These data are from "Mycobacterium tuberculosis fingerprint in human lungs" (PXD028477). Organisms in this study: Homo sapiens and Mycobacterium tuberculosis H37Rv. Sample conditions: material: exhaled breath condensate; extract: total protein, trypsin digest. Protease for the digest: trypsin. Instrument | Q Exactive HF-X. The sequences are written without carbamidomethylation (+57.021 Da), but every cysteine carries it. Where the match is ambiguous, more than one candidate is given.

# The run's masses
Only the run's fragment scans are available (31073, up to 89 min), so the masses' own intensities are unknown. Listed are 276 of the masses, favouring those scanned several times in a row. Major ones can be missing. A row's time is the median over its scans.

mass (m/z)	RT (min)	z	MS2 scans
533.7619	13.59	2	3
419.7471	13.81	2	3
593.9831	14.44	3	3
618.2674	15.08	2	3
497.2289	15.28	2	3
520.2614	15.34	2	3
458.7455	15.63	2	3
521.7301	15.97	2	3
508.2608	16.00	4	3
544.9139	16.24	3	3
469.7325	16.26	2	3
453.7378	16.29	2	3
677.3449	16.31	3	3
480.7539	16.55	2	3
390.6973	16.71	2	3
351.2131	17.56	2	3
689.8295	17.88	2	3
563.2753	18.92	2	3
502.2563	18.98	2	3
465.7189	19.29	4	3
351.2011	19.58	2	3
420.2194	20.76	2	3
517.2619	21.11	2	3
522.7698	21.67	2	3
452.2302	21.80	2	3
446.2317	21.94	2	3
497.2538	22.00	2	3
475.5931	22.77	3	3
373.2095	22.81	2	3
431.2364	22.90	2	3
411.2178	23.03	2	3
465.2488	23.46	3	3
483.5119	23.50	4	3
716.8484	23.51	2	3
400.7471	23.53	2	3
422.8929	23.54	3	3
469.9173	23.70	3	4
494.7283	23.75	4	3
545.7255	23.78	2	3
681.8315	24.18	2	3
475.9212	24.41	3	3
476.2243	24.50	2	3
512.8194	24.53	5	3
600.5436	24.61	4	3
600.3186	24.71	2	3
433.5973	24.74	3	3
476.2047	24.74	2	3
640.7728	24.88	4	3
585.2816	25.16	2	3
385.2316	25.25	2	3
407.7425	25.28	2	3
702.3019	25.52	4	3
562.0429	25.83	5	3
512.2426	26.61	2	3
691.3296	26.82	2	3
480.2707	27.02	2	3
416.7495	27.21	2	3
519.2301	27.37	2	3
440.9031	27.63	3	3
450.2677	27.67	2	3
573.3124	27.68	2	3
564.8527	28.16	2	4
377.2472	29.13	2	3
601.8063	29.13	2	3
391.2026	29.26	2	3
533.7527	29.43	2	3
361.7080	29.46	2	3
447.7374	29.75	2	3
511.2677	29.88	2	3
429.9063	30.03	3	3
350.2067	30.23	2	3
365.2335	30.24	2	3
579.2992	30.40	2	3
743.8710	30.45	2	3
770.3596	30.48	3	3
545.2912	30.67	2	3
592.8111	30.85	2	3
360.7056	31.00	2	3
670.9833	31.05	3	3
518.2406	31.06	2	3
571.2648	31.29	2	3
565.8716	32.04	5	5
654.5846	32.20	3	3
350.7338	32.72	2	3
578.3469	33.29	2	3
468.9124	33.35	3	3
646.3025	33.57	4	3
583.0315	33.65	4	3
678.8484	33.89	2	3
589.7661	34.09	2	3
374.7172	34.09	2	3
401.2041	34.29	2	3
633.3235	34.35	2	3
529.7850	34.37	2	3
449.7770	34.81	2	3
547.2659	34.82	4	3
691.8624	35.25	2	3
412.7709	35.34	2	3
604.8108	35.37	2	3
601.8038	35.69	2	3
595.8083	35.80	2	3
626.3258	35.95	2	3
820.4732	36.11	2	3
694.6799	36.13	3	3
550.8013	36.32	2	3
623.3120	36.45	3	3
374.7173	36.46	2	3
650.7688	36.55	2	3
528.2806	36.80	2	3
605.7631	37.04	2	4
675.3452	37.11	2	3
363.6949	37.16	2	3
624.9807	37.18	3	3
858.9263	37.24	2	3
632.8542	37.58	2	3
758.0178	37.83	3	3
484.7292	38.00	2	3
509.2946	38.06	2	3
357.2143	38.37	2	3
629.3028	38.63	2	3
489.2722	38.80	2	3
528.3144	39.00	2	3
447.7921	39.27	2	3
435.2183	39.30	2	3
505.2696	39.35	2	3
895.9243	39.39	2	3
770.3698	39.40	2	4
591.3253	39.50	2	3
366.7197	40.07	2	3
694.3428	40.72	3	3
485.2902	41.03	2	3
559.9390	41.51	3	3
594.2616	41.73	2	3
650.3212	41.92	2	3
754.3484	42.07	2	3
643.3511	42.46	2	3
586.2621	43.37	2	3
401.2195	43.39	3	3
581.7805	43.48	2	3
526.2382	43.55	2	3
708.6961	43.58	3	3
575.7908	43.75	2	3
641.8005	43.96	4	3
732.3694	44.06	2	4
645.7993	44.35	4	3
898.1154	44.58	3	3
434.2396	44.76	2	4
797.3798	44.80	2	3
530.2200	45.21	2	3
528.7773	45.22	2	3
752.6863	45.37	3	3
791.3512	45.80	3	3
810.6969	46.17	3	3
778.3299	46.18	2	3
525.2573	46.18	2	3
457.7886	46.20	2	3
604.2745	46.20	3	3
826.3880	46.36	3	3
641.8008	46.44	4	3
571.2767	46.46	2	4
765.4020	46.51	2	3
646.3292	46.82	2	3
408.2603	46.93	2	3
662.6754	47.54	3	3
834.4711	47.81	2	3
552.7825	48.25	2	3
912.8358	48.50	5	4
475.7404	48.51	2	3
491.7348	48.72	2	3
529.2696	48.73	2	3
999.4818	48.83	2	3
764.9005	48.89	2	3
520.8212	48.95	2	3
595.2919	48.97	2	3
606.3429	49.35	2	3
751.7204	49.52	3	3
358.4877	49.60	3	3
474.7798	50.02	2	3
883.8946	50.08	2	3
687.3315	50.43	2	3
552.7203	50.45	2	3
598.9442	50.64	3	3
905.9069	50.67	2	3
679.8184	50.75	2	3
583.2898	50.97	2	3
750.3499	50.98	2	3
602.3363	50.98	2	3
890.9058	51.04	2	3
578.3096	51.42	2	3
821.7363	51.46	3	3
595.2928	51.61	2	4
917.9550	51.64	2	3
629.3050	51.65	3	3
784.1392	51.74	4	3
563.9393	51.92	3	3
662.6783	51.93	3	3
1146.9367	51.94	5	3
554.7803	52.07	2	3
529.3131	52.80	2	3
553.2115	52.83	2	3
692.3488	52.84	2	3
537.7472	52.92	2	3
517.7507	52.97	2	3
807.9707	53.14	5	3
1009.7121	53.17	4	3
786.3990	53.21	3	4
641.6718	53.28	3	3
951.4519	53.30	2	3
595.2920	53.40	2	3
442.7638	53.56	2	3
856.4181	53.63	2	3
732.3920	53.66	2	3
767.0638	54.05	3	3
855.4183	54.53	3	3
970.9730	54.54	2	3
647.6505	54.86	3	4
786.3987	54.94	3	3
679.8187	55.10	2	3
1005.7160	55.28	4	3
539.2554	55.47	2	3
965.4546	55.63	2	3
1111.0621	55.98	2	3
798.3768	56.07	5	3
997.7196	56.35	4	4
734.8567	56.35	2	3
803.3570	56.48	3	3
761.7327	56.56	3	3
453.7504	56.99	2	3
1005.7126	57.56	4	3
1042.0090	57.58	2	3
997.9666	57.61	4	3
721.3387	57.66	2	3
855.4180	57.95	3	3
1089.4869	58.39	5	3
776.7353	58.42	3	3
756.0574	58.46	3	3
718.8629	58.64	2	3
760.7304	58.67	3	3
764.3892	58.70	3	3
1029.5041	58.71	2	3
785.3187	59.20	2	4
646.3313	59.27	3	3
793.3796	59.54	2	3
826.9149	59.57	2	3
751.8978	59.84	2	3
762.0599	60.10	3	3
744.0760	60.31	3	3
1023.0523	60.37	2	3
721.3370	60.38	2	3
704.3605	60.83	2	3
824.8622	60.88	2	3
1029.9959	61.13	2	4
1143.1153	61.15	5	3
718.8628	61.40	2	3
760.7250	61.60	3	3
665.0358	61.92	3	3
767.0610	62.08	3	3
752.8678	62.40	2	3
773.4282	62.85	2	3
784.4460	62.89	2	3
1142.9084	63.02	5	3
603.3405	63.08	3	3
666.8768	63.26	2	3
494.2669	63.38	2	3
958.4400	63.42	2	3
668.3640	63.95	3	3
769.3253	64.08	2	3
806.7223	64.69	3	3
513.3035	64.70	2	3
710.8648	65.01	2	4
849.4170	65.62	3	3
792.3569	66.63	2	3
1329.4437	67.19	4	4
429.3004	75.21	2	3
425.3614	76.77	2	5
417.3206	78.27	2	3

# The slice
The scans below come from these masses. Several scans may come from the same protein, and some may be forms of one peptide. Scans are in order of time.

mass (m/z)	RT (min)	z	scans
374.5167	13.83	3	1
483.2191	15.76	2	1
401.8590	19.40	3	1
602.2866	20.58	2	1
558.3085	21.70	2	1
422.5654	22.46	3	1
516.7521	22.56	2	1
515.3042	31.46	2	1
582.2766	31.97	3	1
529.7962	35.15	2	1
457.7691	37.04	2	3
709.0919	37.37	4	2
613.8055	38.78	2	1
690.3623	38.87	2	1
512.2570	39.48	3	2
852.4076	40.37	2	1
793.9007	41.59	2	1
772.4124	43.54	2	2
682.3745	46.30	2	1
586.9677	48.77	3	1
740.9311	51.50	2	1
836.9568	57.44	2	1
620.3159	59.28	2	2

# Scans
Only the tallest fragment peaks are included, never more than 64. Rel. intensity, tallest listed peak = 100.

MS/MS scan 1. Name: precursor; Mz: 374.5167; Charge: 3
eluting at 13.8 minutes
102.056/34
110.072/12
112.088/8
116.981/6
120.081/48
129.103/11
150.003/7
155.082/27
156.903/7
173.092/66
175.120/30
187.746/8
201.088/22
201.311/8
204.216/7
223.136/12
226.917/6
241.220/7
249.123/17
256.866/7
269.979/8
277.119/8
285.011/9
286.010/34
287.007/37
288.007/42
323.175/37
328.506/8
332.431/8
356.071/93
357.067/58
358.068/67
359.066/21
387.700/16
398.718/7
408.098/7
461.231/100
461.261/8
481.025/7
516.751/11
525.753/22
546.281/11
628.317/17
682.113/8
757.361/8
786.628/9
Annotated peaks:
- immonium E, 102.06
- immonium R-NH3, 112.09
- immonium F, 120.08
- a2, 173.09
- y1, 175.12
- b2, 201.09
- y3++, 223.14
- y5++, 323.18
- y6++, 387.70
- y7++, 461.23
- y8-H2O++, 516.75
- y8++, 525.75
- y5-NH3, 628.32
- y6-NH3, 757.36
Shortlist: {"AEFEAENRR": "98%"}
Protein: DNA-directed RNA polymerase subunit beta' (rpoC, P9WGY7, Mycobacterium tuberculosis)

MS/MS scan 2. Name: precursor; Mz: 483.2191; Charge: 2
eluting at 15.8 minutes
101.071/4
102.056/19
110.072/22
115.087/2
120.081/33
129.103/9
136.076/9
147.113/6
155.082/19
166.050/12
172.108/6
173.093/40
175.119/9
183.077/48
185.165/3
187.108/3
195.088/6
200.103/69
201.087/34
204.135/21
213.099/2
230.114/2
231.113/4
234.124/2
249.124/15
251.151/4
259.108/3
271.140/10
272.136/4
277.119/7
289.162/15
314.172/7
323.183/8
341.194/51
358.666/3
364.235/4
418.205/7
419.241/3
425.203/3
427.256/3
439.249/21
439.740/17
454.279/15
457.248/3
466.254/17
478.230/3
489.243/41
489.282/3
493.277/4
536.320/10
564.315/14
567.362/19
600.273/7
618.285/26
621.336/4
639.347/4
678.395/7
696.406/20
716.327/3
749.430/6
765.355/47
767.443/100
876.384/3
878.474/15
Annotated peaks:
- immonium E, 102.06
- immonium F, 120.08
- a2, 173.09
- y1, 175.12
- b2-H2O, 183.08
- b2, 201.09
- y2-NH3, 272.14
- y2, 289.16
- y3, 418.21
- y4, 489.24
- y5-H2O, 600.27
- y5, 618.29
- y6, 765.36
- y7-H2O, 876.38
Shortlist: {"AEFEAENR": "99%"}
Protein: DNA-directed RNA polymerase subunit beta' (rpoC, P9WGY7, Mycobacterium tuberculosis)
Likely co-fragmented peptide: AQAELLHGK, charge 2, m/z 483.77; its peaks: y1 147.11, b2 200.10, y2 204.14, b3 271.14, y3 341.19, y4 454.28, y5 567.36, y6 696.41, y7 767.44

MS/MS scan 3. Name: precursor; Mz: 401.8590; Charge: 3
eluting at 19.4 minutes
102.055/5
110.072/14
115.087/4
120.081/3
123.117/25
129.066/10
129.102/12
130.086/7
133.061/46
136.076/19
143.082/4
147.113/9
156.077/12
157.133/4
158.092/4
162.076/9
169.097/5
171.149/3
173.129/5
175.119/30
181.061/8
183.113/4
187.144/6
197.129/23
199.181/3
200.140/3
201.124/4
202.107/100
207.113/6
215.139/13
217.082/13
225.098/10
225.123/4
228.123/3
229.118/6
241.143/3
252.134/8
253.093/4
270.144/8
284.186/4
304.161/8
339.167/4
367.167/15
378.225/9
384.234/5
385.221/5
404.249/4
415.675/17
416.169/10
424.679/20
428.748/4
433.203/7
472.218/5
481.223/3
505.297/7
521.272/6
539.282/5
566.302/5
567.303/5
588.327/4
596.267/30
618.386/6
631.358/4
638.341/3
Annotated peaks:
- a1, 102.06
- immonium H, 110.07
- immonium Y, 136.08
- y1-NH3, 158.09
- y1, 175.12
- a2, 215.14
- b2-H2O, 225.12
- y2, 304.16
- y5++, 367.17
- y6-H2O++, 415.68
- y6-NH3++, 416.17
- y6++, 424.68
- y3, 433.20
- y7-H2O++, 472.22
- y7++, 481.22
- y4, 596.27
Shortlist: {"EILDHYEER": "99%"}
Protein: DNA-directed RNA polymerase subunit beta' (rpoC, P9WGY7, Mycobacterium tuberculosis)

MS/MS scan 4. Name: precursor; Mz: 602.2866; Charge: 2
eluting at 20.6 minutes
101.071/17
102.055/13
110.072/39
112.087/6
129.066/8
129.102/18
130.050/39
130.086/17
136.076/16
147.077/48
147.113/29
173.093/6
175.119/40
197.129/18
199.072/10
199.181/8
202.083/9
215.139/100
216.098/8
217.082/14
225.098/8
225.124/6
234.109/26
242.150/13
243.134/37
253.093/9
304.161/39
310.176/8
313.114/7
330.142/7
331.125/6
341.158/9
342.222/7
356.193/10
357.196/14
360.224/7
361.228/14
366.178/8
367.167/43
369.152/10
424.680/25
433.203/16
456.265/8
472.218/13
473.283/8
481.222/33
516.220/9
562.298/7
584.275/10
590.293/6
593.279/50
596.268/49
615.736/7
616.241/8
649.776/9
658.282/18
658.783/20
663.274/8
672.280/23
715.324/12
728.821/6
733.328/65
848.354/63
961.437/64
The same neutral mass as scan 3, in a different charge state. The peaks in common include that scan's y1, y2, y3, y4, y5++, y6++ and y7++.
Annotated peaks:
- a1, 102.06
- immonium H, 110.07
- immonium R-NH3, 112.09
- immonium Y, 136.08
- y1, 175.12
- a2, 215.14
- internal-DH-CO, 225.10
- b2-H2O, 225.12
- b2, 243.13
- internal-DH, 253.09
- y2, 304.16
- internal-LDH, 366.18
- y5++, 367.17
- y6++, 424.68
- y3, 433.20
- y7-H2O++, 472.22
- y7++, 481.22
- b5-H2O, 590.29
- p-H2O++, 593.28
- y4, 596.27
- y5, 733.33
- y6, 848.35
- y7, 961.44
Shortlist: {"EILDHYEER": "99%"}
Protein: DNA-directed RNA polymerase subunit beta' (rpoC, P9WGY7, Mycobacterium tuberculosis)

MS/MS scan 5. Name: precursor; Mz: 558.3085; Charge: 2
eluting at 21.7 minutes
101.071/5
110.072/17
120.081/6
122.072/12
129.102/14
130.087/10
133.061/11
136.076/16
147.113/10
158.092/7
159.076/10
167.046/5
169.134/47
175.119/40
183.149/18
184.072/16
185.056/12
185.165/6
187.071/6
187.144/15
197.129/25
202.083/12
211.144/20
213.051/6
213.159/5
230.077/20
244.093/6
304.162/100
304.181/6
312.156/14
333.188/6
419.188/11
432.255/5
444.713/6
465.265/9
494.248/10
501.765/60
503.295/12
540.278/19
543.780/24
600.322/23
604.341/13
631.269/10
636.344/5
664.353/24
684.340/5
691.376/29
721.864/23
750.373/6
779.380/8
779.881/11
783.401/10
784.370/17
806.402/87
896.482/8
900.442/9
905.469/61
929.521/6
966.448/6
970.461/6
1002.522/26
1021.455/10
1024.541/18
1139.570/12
Annotated peaks:
- y1-NH3, 158.09
- y1, 175.12
- a2, 183.15
- b2, 211.14
- internal-PVD, 312.16
- y3, 333.19
- y4, 432.26
- y10++, 501.77
- y5, 503.30
- y6, 604.34
- y7, 691.38
- y8, 806.40
- y9, 905.47
- y10, 1002.52
Shortlist: {"IPVDSTAVASR": "99%"}
Protein: Lipoprotein LpqB (lpqB, P9WK37, Mycobacterium tuberculosis)

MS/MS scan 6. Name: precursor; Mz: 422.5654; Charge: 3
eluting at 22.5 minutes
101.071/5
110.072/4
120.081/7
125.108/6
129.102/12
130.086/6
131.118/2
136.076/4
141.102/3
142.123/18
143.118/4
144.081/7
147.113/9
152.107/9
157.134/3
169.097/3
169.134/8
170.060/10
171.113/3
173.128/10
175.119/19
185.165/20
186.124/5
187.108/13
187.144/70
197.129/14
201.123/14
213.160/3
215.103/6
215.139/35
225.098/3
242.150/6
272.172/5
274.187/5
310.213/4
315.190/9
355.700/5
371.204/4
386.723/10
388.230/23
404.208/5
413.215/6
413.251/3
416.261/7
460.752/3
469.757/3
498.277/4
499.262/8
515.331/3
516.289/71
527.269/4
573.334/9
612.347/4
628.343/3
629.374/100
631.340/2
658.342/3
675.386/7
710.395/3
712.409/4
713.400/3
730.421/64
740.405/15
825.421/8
Annotated peaks:
- immonium Q, 101.07
- immonium H, 110.07
- y1-H2O, 129.10
- y1-NH3, 130.09
- y1, 147.11
- a2, 185.17
- b2, 213.16
- y6++, 355.70
- y7++, 413.22
- y8++, 469.76
- y9++, 527.27
- y5, 573.33
- y6, 710.40
- y7, 825.42
Shortlist: {"LVDLN(deam)HAQNIK": "80%"}
Protein: DNA-directed RNA polymerase subunit beta' (rpoC, P9WGY7, Mycobacterium tuberculosis), if the peptide is right

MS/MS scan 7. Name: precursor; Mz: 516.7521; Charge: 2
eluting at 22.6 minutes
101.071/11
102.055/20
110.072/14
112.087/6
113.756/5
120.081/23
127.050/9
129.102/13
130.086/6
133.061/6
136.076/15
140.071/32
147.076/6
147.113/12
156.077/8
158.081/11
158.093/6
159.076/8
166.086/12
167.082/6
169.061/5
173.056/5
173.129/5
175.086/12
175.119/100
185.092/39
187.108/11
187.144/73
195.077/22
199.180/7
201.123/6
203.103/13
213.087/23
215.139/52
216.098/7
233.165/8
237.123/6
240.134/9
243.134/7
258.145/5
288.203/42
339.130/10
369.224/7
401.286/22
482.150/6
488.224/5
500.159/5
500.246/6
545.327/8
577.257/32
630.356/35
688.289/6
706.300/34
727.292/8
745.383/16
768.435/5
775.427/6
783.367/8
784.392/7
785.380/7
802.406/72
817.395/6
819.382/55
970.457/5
Annotated peaks:
- a1, 102.06
- immonium R-NH3, 112.09
- y1-NH3, 158.09
- y1, 175.12
- a2, 203.10
- b2-H2O, 213.09
- y2, 288.20
- y3, 401.29
- b5-H2O, 500.16
- y5, 630.36
- b7-H2O, 727.29
- y6, 745.38
- y7-H2O, 784.39
- y7-NH3, 785.38
- y7, 802.41
Shortlist: {"ETGDDNLLR": "99%"}
Protein: Probable chromosome-partitioning protein ParB (parB, P9WIJ9, Mycobacterium tuberculosis)

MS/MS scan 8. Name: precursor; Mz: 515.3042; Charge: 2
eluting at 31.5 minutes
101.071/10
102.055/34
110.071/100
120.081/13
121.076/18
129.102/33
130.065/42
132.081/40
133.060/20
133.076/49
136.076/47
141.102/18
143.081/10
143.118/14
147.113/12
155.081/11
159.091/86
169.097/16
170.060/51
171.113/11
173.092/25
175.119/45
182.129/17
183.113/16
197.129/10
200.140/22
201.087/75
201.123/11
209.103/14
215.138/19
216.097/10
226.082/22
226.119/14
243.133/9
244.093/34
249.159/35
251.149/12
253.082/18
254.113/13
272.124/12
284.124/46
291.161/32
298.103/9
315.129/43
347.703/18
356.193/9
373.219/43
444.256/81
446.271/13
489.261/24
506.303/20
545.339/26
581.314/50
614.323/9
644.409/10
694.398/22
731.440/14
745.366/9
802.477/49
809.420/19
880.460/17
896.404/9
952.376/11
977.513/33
Annotated peaks:
- a1, 101.07
- y1, 175.12
- a2, 200.14
- y4, 446.27
- p-H2O++, 506.30
- y5, 545.34
- y6, 644.41
- y7, 731.44
- y8, 802.48
Shortlist: {"QVASVVTLGR": "90%"}
Protein: Lipoprotein LpqB (lpqB, P9WK37, Mycobacterium tuberculosis)
Likely co-fragmented peptide: WTNEHTAELPADLHAPTR, charge 4, m/z 515.51; its peaks: y3 373.22, y4 444.26, y5 581.31, y6 694.40, y7 809.42, y8 880.46, y9 977.51

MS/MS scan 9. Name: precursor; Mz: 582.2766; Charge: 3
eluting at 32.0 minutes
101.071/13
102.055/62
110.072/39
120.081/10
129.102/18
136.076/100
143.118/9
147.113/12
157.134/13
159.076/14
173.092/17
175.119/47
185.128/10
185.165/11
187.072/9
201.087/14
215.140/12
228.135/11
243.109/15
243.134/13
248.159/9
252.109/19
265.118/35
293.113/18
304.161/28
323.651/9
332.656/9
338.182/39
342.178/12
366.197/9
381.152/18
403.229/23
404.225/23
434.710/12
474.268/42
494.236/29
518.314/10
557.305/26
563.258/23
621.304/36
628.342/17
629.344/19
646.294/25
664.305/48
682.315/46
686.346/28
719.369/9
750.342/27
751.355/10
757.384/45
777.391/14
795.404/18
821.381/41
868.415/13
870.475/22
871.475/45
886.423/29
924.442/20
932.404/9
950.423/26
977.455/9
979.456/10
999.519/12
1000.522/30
Annotated peaks:
- immonium E, 102.06
- immonium H, 110.07
- y1, 175.12
- b2, 252.11
- y2, 304.16
- b6-H2O++, 332.66
- b3, 381.15
- y3, 403.23
- y4, 474.27
- b4, 494.24
- y5-CH4SO, 557.31
- b5-H2O, 563.26
- y5, 621.30
- b6-H2O, 664.31
- b6, 682.32
- y6-CH4SO, 686.35
- y6, 750.34
- y7-CH4SO, 757.38
- b7-H2O, 777.39
- b7, 795.40
- y7, 821.38
- y8-CH4SO, 886.42
- b8, 924.44
- y8, 950.42
Shortlist: {"HNELSTLEAEM(ox)AVER": "99%"}
Protein: DNA-directed RNA polymerase subunit beta' (rpoC, P9WGY7, Mycobacterium tuberculosis)

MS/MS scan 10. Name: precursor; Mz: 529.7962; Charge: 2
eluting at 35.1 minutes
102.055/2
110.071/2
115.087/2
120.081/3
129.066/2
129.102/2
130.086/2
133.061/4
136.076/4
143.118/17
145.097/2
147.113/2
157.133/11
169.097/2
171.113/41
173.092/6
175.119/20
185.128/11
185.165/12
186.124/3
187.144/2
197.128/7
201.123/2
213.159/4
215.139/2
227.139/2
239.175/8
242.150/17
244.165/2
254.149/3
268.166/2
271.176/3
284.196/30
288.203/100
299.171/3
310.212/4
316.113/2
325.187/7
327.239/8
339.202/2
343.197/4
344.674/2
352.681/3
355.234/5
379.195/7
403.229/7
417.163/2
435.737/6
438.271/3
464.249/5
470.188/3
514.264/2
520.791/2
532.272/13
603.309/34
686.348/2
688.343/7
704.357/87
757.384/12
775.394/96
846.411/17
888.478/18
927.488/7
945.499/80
Annotated peaks:
- immonium E, 102.06
- a2, 143.12
- internal-AT-CO, 145.10
- internal-LA-CO, 157.13
- b2, 171.11
- internal-AT, 173.09
- y1, 175.12
- internal-LA, 185.13
- internal-GLA, 242.15
- y2-NH3, 271.18
- b3, 284.20
- y2, 288.20
- internal-AED, 316.11
- a4, 327.24
- internal-GLAT, 343.20
- y6++, 352.68
- b4, 355.23
- y7-H2O++, 379.20
- y3, 403.23
- internal-TAED, 417.16
- y8-H2O++, 435.74
- b5-H2O, 438.27
- y9-H2O++, 464.25
- y4-H2O, 514.26
- p-H2O++, 520.79
- y4, 532.27
- y5, 603.31
- y6-H2O, 686.35
- y6, 704.36
- y7-H2O, 757.38
- y7, 775.39
- y8, 888.48
- y9-H2O, 927.49
- y9, 945.50
Shortlist: {"IGLATAEDIR": "99%"}
Protein: DNA-directed RNA polymerase subunit beta' (rpoC, P9WGY7, Mycobacterium tuberculosis)

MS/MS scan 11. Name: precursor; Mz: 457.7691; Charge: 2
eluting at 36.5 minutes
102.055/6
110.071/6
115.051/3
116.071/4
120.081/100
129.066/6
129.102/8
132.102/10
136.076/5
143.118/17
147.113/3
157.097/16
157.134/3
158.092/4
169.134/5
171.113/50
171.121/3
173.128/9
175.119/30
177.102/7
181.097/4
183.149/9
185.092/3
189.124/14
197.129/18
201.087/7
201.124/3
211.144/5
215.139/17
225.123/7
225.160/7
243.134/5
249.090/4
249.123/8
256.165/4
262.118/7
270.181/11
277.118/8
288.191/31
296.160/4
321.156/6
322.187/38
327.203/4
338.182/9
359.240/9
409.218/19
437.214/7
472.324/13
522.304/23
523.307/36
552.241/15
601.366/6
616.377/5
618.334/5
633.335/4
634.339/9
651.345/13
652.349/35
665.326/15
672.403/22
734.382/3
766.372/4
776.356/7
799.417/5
Annotated peaks:
- a1, 102.06
- y1-NH3, 158.09
- y1, 175.12
- a2, 215.14
- b2-H2O, 225.12
- b2, 243.13
- b3-H2O, 296.16
- y3, 359.24
- y4, 472.32
- y5, 601.37
- y6, 672.40
Shortlist: {"EIAELAIR": "99%"}
Protein: Adenosine deaminase (add, P63907, Mycobacterium tuberculosis)
Likely co-fragmented peptide: GGFELAYR, charge 2, m/z 456.73; its peaks: b2 115.05, b3 262.12, y2 338.18, y3 409.22, y4 522.30, y5 651.35

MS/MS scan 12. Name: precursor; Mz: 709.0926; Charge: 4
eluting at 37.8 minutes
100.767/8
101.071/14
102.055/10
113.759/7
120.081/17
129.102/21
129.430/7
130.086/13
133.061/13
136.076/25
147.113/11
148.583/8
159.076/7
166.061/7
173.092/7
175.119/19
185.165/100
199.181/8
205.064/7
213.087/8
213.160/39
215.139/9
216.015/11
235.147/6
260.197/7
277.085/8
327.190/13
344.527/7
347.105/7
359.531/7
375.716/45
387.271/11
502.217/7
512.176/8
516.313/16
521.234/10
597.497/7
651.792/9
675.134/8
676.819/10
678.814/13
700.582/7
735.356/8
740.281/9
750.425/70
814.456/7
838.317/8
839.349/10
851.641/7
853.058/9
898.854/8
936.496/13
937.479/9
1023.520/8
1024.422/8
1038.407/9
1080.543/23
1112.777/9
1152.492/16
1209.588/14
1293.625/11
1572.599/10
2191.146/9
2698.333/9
Annotated peaks:
- immonium Q, 101.07
- immonium E, 102.06
- internal-SA, 159.08
- y1, 175.12
- a2, 185.17
- internal-DP, 213.09
- b2, 213.16
- internal-M(ox)E, 277.09
- y5++, 327.19
- y6++, 375.72
- y3, 387.27
- y4, 516.31
- y12++, 678.81
- y13++, 735.36
- y6, 750.43
- y8, 936.50
- y9, 1023.52
- y10, 1080.54
- y11, 1209.59
Shortlist: {"VLSDGDHVEVGQQLM(ox)EGSADPHEVLR": "90%"}
Protein: DNA-directed RNA polymerase subunit beta' (rpoC, P9WGY7, Mycobacterium tuberculosis)

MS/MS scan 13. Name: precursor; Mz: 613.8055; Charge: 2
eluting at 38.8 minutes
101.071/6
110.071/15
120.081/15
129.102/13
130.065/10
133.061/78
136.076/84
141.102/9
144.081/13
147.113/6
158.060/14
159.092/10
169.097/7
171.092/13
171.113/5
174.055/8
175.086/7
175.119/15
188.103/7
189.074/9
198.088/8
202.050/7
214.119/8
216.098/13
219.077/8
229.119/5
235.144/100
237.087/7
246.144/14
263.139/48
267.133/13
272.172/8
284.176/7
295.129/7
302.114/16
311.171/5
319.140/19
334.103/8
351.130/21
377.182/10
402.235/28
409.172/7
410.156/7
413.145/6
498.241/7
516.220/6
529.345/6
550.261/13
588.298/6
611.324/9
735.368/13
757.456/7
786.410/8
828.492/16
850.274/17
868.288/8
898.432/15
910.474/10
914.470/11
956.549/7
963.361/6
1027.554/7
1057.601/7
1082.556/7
Annotated peaks:
- immonium F, 120.08
- y1-H2O, 129.10
- immonium Y, 136.08
- y1, 147.11
- a2, 188.10
- b2-H2O, 198.09
- b2, 216.10
- b3-H2O, 311.17
- y4, 402.24
- y6, 588.30
- y7, 735.37
- y8, 898.43
Shortlist: {"NTLYFADPTGK": "99%"}
Protein: Lipoprotein LpqB (lpqB, P9WK37, Mycobacterium tuberculosis)
Likely co-fragmented peptide: APTQAEVAAVLR, charge 2, m/z 613.35; its peaks: b2 169.10, y1 175.12, y5 529.35, y7 757.46, y8 828.49, y9 956.55, y10 1057.60

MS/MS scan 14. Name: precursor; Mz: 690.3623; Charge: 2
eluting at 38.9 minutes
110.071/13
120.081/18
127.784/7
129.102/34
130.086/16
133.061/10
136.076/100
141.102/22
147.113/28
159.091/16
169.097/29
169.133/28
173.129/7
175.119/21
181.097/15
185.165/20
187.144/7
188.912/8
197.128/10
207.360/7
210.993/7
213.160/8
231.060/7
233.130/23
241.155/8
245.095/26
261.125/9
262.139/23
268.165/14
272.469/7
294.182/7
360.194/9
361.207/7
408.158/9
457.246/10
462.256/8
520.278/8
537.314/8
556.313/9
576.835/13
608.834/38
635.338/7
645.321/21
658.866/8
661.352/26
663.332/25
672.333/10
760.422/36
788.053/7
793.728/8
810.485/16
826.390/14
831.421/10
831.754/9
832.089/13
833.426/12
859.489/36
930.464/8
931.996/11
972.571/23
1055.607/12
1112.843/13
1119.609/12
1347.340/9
Annotated peaks:
- y1-H2O, 129.10
- y1-NH3, 130.09
- immonium Y, 136.08
- y1, 147.11
- a2, 233.13
- b2, 261.13
- y2, 262.14
- internal-M(ox)IV, 360.19
- y3, 361.21
- b3, 408.16
- b4-CH4SO, 457.25
- y4, 462.26
- b5-CH4SO, 556.31
- y11-CH4SO++, 576.84
- y11++, 608.83
- y6, 661.35
- y7, 760.42
- y8, 859.49
- y9, 972.57
- y10-CH4SO, 1055.61
- y10, 1119.61
Shortlist: {"YPM(ox)IVVAQTVDK": "90%"}
Protein: DNA-directed RNA polymerase subunit beta' (rpoC, P9WGY7, Mycobacterium tuberculosis)

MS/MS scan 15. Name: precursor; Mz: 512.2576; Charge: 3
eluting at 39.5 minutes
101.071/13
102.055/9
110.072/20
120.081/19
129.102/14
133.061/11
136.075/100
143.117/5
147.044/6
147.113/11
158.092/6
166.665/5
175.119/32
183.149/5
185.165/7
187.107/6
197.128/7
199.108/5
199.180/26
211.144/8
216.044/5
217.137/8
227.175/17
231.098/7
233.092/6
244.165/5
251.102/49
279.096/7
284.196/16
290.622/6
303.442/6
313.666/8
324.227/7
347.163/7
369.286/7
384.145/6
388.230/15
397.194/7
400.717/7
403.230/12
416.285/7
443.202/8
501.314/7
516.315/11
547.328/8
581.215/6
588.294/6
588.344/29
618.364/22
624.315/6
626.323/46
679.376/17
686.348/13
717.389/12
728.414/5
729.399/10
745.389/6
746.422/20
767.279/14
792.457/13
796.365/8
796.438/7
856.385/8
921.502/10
Annotated peaks:
- immonium E, 102.06
- immonium H, 110.07
- immonium Y, 136.08
- y1-NH3, 158.09
- y1, 175.12
- y3, 403.23
- y4, 516.32
- y5, 679.38
- y11++, 686.35
- y6, 792.46
- b7, 856.39
- y7, 921.50
Shortlist: {"YPESHELYILDR": "99%"}
Protein: Conserved protein (Rv1061, O53409, Mycobacterium tuberculosis)

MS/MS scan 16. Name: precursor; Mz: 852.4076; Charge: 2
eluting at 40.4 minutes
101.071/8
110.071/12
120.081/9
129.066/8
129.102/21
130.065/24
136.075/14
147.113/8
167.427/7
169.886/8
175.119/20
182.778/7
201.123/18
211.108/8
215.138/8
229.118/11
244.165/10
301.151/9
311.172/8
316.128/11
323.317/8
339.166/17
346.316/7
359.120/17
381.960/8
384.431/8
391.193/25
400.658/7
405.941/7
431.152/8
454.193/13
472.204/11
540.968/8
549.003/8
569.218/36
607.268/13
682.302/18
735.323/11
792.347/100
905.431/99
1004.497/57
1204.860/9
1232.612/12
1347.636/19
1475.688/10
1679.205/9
Annotated peaks:
- immonium Q, 101.07
- internal-GA, 129.07
- y1, 175.12
- a2, 201.12
- b2-H2O, 211.11
- b2, 229.12
- b4-H2O, 339.17
- internal-GADD, 359.12
- y3, 391.19
- b5-H2O, 454.19
- b5, 472.20
- b6-H2O, 569.22
- y5, 607.27
- b7-H2O, 682.30
- y6, 735.32
- y7, 792.35
- y8, 905.43
- y9, 1004.50
- y11, 1232.61
- y12, 1347.64
- y14, 1475.69
Shortlist: {"EVGADDLVLGQTDSER": "99%"}
Protein: Conserved protein (Rv1061, O53409, Mycobacterium tuberculosis)

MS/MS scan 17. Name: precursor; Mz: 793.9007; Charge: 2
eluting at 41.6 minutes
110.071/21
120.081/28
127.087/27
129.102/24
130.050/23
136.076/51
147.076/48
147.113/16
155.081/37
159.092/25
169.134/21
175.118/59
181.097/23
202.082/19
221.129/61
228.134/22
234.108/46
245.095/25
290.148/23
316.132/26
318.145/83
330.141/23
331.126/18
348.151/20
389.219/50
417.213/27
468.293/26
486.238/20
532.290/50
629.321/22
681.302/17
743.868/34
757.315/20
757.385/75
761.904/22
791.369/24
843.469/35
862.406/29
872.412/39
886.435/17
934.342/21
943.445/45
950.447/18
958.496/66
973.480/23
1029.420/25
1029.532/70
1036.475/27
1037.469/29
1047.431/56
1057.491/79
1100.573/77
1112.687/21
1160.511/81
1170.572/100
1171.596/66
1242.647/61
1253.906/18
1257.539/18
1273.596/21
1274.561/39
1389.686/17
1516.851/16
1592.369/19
Annotated peaks:
- a2, 127.09
- immonium Y, 136.08
- b2, 155.08
- y1, 175.12
- y2, 290.15
- b3, 318.15
- a4, 389.22
- b4, 417.21
- y5, 629.32
- y7, 757.39
- y8, 872.41
- y9, 943.45
- y10, 1057.49
- y11, 1170.57
Shortlist: {"GPYVINADGAPLEDR": "90%"}
Protein: Lipoprotein LpqB (lpqB, P9WK37, Mycobacterium tuberculosis)

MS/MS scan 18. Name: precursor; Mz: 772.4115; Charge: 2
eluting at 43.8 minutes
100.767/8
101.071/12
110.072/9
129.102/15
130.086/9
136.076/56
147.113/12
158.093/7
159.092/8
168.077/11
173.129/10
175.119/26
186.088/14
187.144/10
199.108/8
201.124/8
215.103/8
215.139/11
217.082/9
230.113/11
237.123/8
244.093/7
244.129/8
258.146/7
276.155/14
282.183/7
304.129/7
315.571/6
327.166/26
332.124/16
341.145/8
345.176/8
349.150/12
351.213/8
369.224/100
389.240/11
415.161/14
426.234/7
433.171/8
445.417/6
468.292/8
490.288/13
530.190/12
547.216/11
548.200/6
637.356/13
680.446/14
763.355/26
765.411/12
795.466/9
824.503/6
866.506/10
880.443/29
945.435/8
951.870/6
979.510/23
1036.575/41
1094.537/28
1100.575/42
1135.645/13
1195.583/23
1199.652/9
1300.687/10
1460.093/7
Annotated peaks:
- y1-NH3, 158.09
- y1, 175.12
- b3, 244.13
- internal-GVT, 258.15
- b4-H2O, 327.17
- b4, 345.18
- y3-H2O, 351.21
- y3, 369.22
- y7-H2O++, 389.24
- b5-H2O, 426.23
- internal-M(ox)ADV, 433.17
- y4, 468.29
- y6, 680.45
- y7, 795.47
- y8, 866.51
- b10-H2O, 945.44
- y10-CH4SO, 1036.58
- y10, 1100.58
- y11-CH4SO, 1135.65
- y11, 1199.65
- y12, 1300.69
Shortlist: {"SGVTVSM(ox)ADVLVPPR": "99%"}
Protein: DNA-directed RNA polymerase subunit beta' (rpoC, P9WGY7, Mycobacterium tuberculosis)
Likely co-fragmented peptide: QGYTDVDQFTLEK, charge 2, m/z 772.37; its peaks: y1 147.11, b2 186.09, y2 276.16, b3 349.15, y4 490.29, y5 637.36, y6 765.41, y7 880.44, y8 979.51, y9 1094.54, y10 1195.58

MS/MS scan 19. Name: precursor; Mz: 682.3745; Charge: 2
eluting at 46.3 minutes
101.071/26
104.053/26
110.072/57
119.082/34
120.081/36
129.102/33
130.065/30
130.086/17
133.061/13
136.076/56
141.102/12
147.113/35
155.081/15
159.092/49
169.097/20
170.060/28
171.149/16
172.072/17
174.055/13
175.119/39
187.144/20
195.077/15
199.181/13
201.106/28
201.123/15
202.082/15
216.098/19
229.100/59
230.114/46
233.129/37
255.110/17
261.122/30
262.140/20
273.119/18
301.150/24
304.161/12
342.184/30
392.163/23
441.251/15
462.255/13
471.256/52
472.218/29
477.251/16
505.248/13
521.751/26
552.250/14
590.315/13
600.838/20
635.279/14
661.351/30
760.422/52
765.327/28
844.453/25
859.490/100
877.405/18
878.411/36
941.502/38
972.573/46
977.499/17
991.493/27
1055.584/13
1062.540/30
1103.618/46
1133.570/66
Compared with scan 14, the neutral mass is about 15.98 Da lighter. Recurring here: scan 14's b2, y1, y2, y4, y6, y7, y8 and y9. Moved by the same mass, divided by the ion's charge: that scan's y10 to 1103.62, y11++ to 600.84.
Annotated peaks:
- immonium Q, 101.07
- immonium M, 104.05
- y1-H2O, 129.10
- y1-NH3, 130.09
- immonium Y, 136.08
- y1, 147.11
- a2, 233.13
- b2, 261.12
- y2, 262.14
- internal-AQT, 301.15
- internal-PMI, 342.18
- b3, 392.16
- internal-PMIV, 441.25
- y4, 462.26
- a4, 477.25
- b4, 505.25
- y5, 590.32
- y11++, 600.84
- y6, 661.35
- y7, 760.42
- y8, 859.49
- y9, 972.57
- y10, 1103.62
Shortlist: {"YPMIVVAQTVDK": "90%"}
Protein: DNA-directed RNA polymerase subunit beta' (rpoC, P9WGY7, Mycobacterium tuberculosis)

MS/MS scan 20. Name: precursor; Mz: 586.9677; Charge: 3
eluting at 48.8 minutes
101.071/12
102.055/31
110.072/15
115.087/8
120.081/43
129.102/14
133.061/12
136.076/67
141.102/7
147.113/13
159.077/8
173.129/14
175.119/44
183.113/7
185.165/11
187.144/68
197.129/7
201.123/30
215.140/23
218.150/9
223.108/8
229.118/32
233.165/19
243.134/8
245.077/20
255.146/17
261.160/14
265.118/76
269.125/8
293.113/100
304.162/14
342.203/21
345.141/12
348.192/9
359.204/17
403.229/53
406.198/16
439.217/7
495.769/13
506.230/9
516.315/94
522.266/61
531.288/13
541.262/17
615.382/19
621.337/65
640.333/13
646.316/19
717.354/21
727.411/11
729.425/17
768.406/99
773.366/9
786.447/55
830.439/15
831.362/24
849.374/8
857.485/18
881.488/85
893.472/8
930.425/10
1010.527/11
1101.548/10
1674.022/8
Annotated peaks:
- immonium E, 102.06
- y1, 175.12
- a2, 187.14
- b2-H2O, 197.13
- b2, 215.14
- y2, 304.16
- internal-IVE, 342.20
- internal-GTDA, 345.14
- y3, 403.23
- y4, 516.32
- b6-H2O, 541.26
- y5, 615.38
- b7-H2O, 640.33
- y6, 729.43
- b8, 773.37
- y7, 786.45
- y8, 857.49
- y10, 1101.55
Shortlist: {"TLGTDAVDEAGNVIVER": "99%"}
Protein: DNA-directed RNA polymerase subunit beta' (rpoC, P9WGY7, Mycobacterium tuberculosis)
Likely co-fragmented peptide: YEIFVYSPR, charge 2, m/z 587.30; its peaks: b2 293.11, y3 359.20, b3 406.20, y4 522.27, y5 621.34, y6 768.41, y7 881.49, y8 1010.53

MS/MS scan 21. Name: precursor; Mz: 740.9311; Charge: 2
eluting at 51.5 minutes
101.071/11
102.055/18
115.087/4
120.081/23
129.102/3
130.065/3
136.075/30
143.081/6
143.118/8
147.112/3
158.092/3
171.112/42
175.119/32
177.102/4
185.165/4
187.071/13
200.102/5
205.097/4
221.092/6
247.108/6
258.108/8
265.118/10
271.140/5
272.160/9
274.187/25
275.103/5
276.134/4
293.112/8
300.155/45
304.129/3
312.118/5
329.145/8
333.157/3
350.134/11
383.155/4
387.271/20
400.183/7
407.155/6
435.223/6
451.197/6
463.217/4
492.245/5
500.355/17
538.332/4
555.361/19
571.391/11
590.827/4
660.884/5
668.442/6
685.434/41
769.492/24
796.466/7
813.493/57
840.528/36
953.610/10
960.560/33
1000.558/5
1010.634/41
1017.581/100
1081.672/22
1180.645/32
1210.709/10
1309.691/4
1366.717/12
Annotated peaks:
- immonium Q, 101.07
- immonium E, 102.06
- a2, 115.09
- b2, 143.08
- y1-NH3, 158.09
- y1, 175.12
- internal-EAG, 258.11
- b3, 271.14
- y2, 274.19
- internal-AQE, 329.15
- b4-NH3, 383.16
- y3, 387.27
- b4, 400.18
- y5-NH3, 538.33
- y5, 555.36
- y13-H2O++, 660.88
- y6, 668.44
- y7, 769.49
- y8, 840.53
- y9, 953.61
- y10, 1010.63
- y11, 1081.67
- y12, 1210.71
Shortlist: {"AAQEAGLATIPAIVR": "99%"}
Protein: Probable chromosome-partitioning protein ParB (parB, P9WIJ9, Mycobacterium tuberculosis)
Likely co-fragmented peptide: LGEYGFQNALIVR, charge 2, m/z 740.40; its peaks: b2 171.11, b3 300.16, b4 463.22, y4 500.36, y5 571.39, y6 685.43, y7 813.49, y8 960.56, y9 1017.58, y10 1180.65, y11 1309.69, y12 1366.72

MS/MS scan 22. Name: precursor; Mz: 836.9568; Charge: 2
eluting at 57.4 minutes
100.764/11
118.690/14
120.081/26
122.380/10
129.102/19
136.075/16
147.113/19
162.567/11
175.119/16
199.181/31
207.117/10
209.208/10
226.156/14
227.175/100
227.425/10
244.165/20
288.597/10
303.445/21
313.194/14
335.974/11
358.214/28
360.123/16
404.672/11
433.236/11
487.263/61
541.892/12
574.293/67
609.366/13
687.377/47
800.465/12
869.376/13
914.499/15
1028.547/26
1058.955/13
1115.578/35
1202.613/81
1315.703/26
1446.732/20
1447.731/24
Annotated peaks:
- y1, 175.12
- a2, 199.18
- b2, 227.18
- b3, 358.21
- y5, 487.26
- y6, 574.29
- y7, 687.38
- y8, 800.47
- y9, 914.50
- y10, 1028.55
- y11, 1115.58
- y12, 1202.61
- y13, 1315.70
- y14, 1446.73
- y14 isotope, 1447.73
Shortlist: {"ILMLSSNNILSPASGR": "99%"}
Protein: DNA-directed RNA polymerase subunit beta' (rpoC, P9WGY7, Mycobacterium tuberculosis)

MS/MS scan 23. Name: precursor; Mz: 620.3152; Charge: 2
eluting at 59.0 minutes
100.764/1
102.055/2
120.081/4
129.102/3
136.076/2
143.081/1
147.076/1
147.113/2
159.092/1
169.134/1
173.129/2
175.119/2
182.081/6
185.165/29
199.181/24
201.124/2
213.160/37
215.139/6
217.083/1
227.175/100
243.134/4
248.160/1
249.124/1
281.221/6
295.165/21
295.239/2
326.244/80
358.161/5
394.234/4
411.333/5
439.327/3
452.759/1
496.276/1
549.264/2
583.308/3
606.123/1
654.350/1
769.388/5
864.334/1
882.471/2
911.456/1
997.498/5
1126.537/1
Annotated peaks:
- immonium E, 102.06
- immonium F, 120.08
- y1-H2O, 129.10
- y1, 147.11
- immonium W, 159.09
- a2, 215.14
- b2, 243.13
- y2, 248.16
- b3, 358.16
- y4, 496.28
- y5, 583.31
- y6, 769.39
- y7, 882.47
- y8, 997.50
- y9, 1126.54
Shortlist: {"LEDIWSTFTK": "90%"}
Protein: DNA-directed RNA polymerase subunit beta' (rpoC, P9WGY7, Mycobacterium tuberculosis)

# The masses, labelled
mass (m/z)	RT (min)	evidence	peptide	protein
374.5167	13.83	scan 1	AEFEAENRR	rpoC
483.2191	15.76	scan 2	AEFEAENR	rpoC
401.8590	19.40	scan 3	EILDHYEER	rpoC
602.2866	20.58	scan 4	EILDHYEER	rpoC
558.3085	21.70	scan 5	IPVDSTAVASR	lpqB
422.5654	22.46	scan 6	LVDLN(deam)HAQNIK (uncertain)	rpoC, if the peptide is right
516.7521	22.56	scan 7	ETGDDNLLR	parB
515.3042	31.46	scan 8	QVASVVTLGR	lpqB
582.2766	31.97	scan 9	HNELSTLEAEM(ox)AVER	rpoC
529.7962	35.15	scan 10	IGLATAEDIR	rpoC
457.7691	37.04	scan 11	EIAELAIR	add
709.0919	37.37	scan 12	VLSDGDHVEVGQQLM(ox)EGSADPHEVLR	rpoC
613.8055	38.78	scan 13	NTLYFADPTGK	lpqB
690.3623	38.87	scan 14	YPM(ox)IVVAQTVDK	rpoC
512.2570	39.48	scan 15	YPESHELYILDR	Conserved protein (O53409)
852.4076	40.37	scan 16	EVGADDLVLGQTDSER	Conserved protein (O53409)
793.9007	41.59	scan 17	GPYVINADGAPLEDR	lpqB
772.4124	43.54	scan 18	SGVTVSM(ox)ADVLVPPR	rpoC
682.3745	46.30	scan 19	YPMIVVAQTVDK	rpoC
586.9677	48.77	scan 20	TLGTDAVDEAGNVIVER	rpoC
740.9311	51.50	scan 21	AAQEAGLATIPAIVR	parB
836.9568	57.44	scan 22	ILMLSSNNILSPASGR	rpoC
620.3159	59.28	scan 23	LEDIWSTFTK	rpoC

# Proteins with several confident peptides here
- Scans 1, 2, 3, 4, 9, 10, 12, 14, 18, 19, 20, 22 and 23: 11 peptides of DNA-directed RNA polymerase subunit beta' (rpoC, P9WGY7, Mycobacterium tuberculosis). These scans cover residues 12-21, 145-159, 219-228, 557-572, 704-715, 727-741, 744-752, 924-940, 1098-1123 and 1184-1192 of its 1316 residues. Scan 6 may belong here too.
- Scans 5, 8, 13 and 17: 4 peptides of Lipoprotein LpqB (lpqB, P9WK37, Mycobacterium tuberculosis). These scans cover residues 171-181, 282-296, 361-370 and 432-442 of its 587 residues.
- Scans 7 and 21: 2 peptides of Probable chromosome-partitioning protein ParB (parB, P9WIJ9, Mycobacterium tuberculosis). These scans cover residues 125-148 of its 344 residues.
- Scans 15 and 16: 2 peptides of Conserved protein (Rv1061, O53409, Mycobacterium tuberculosis). These scans cover residues 121-136 and 187-198 of its 287 residues.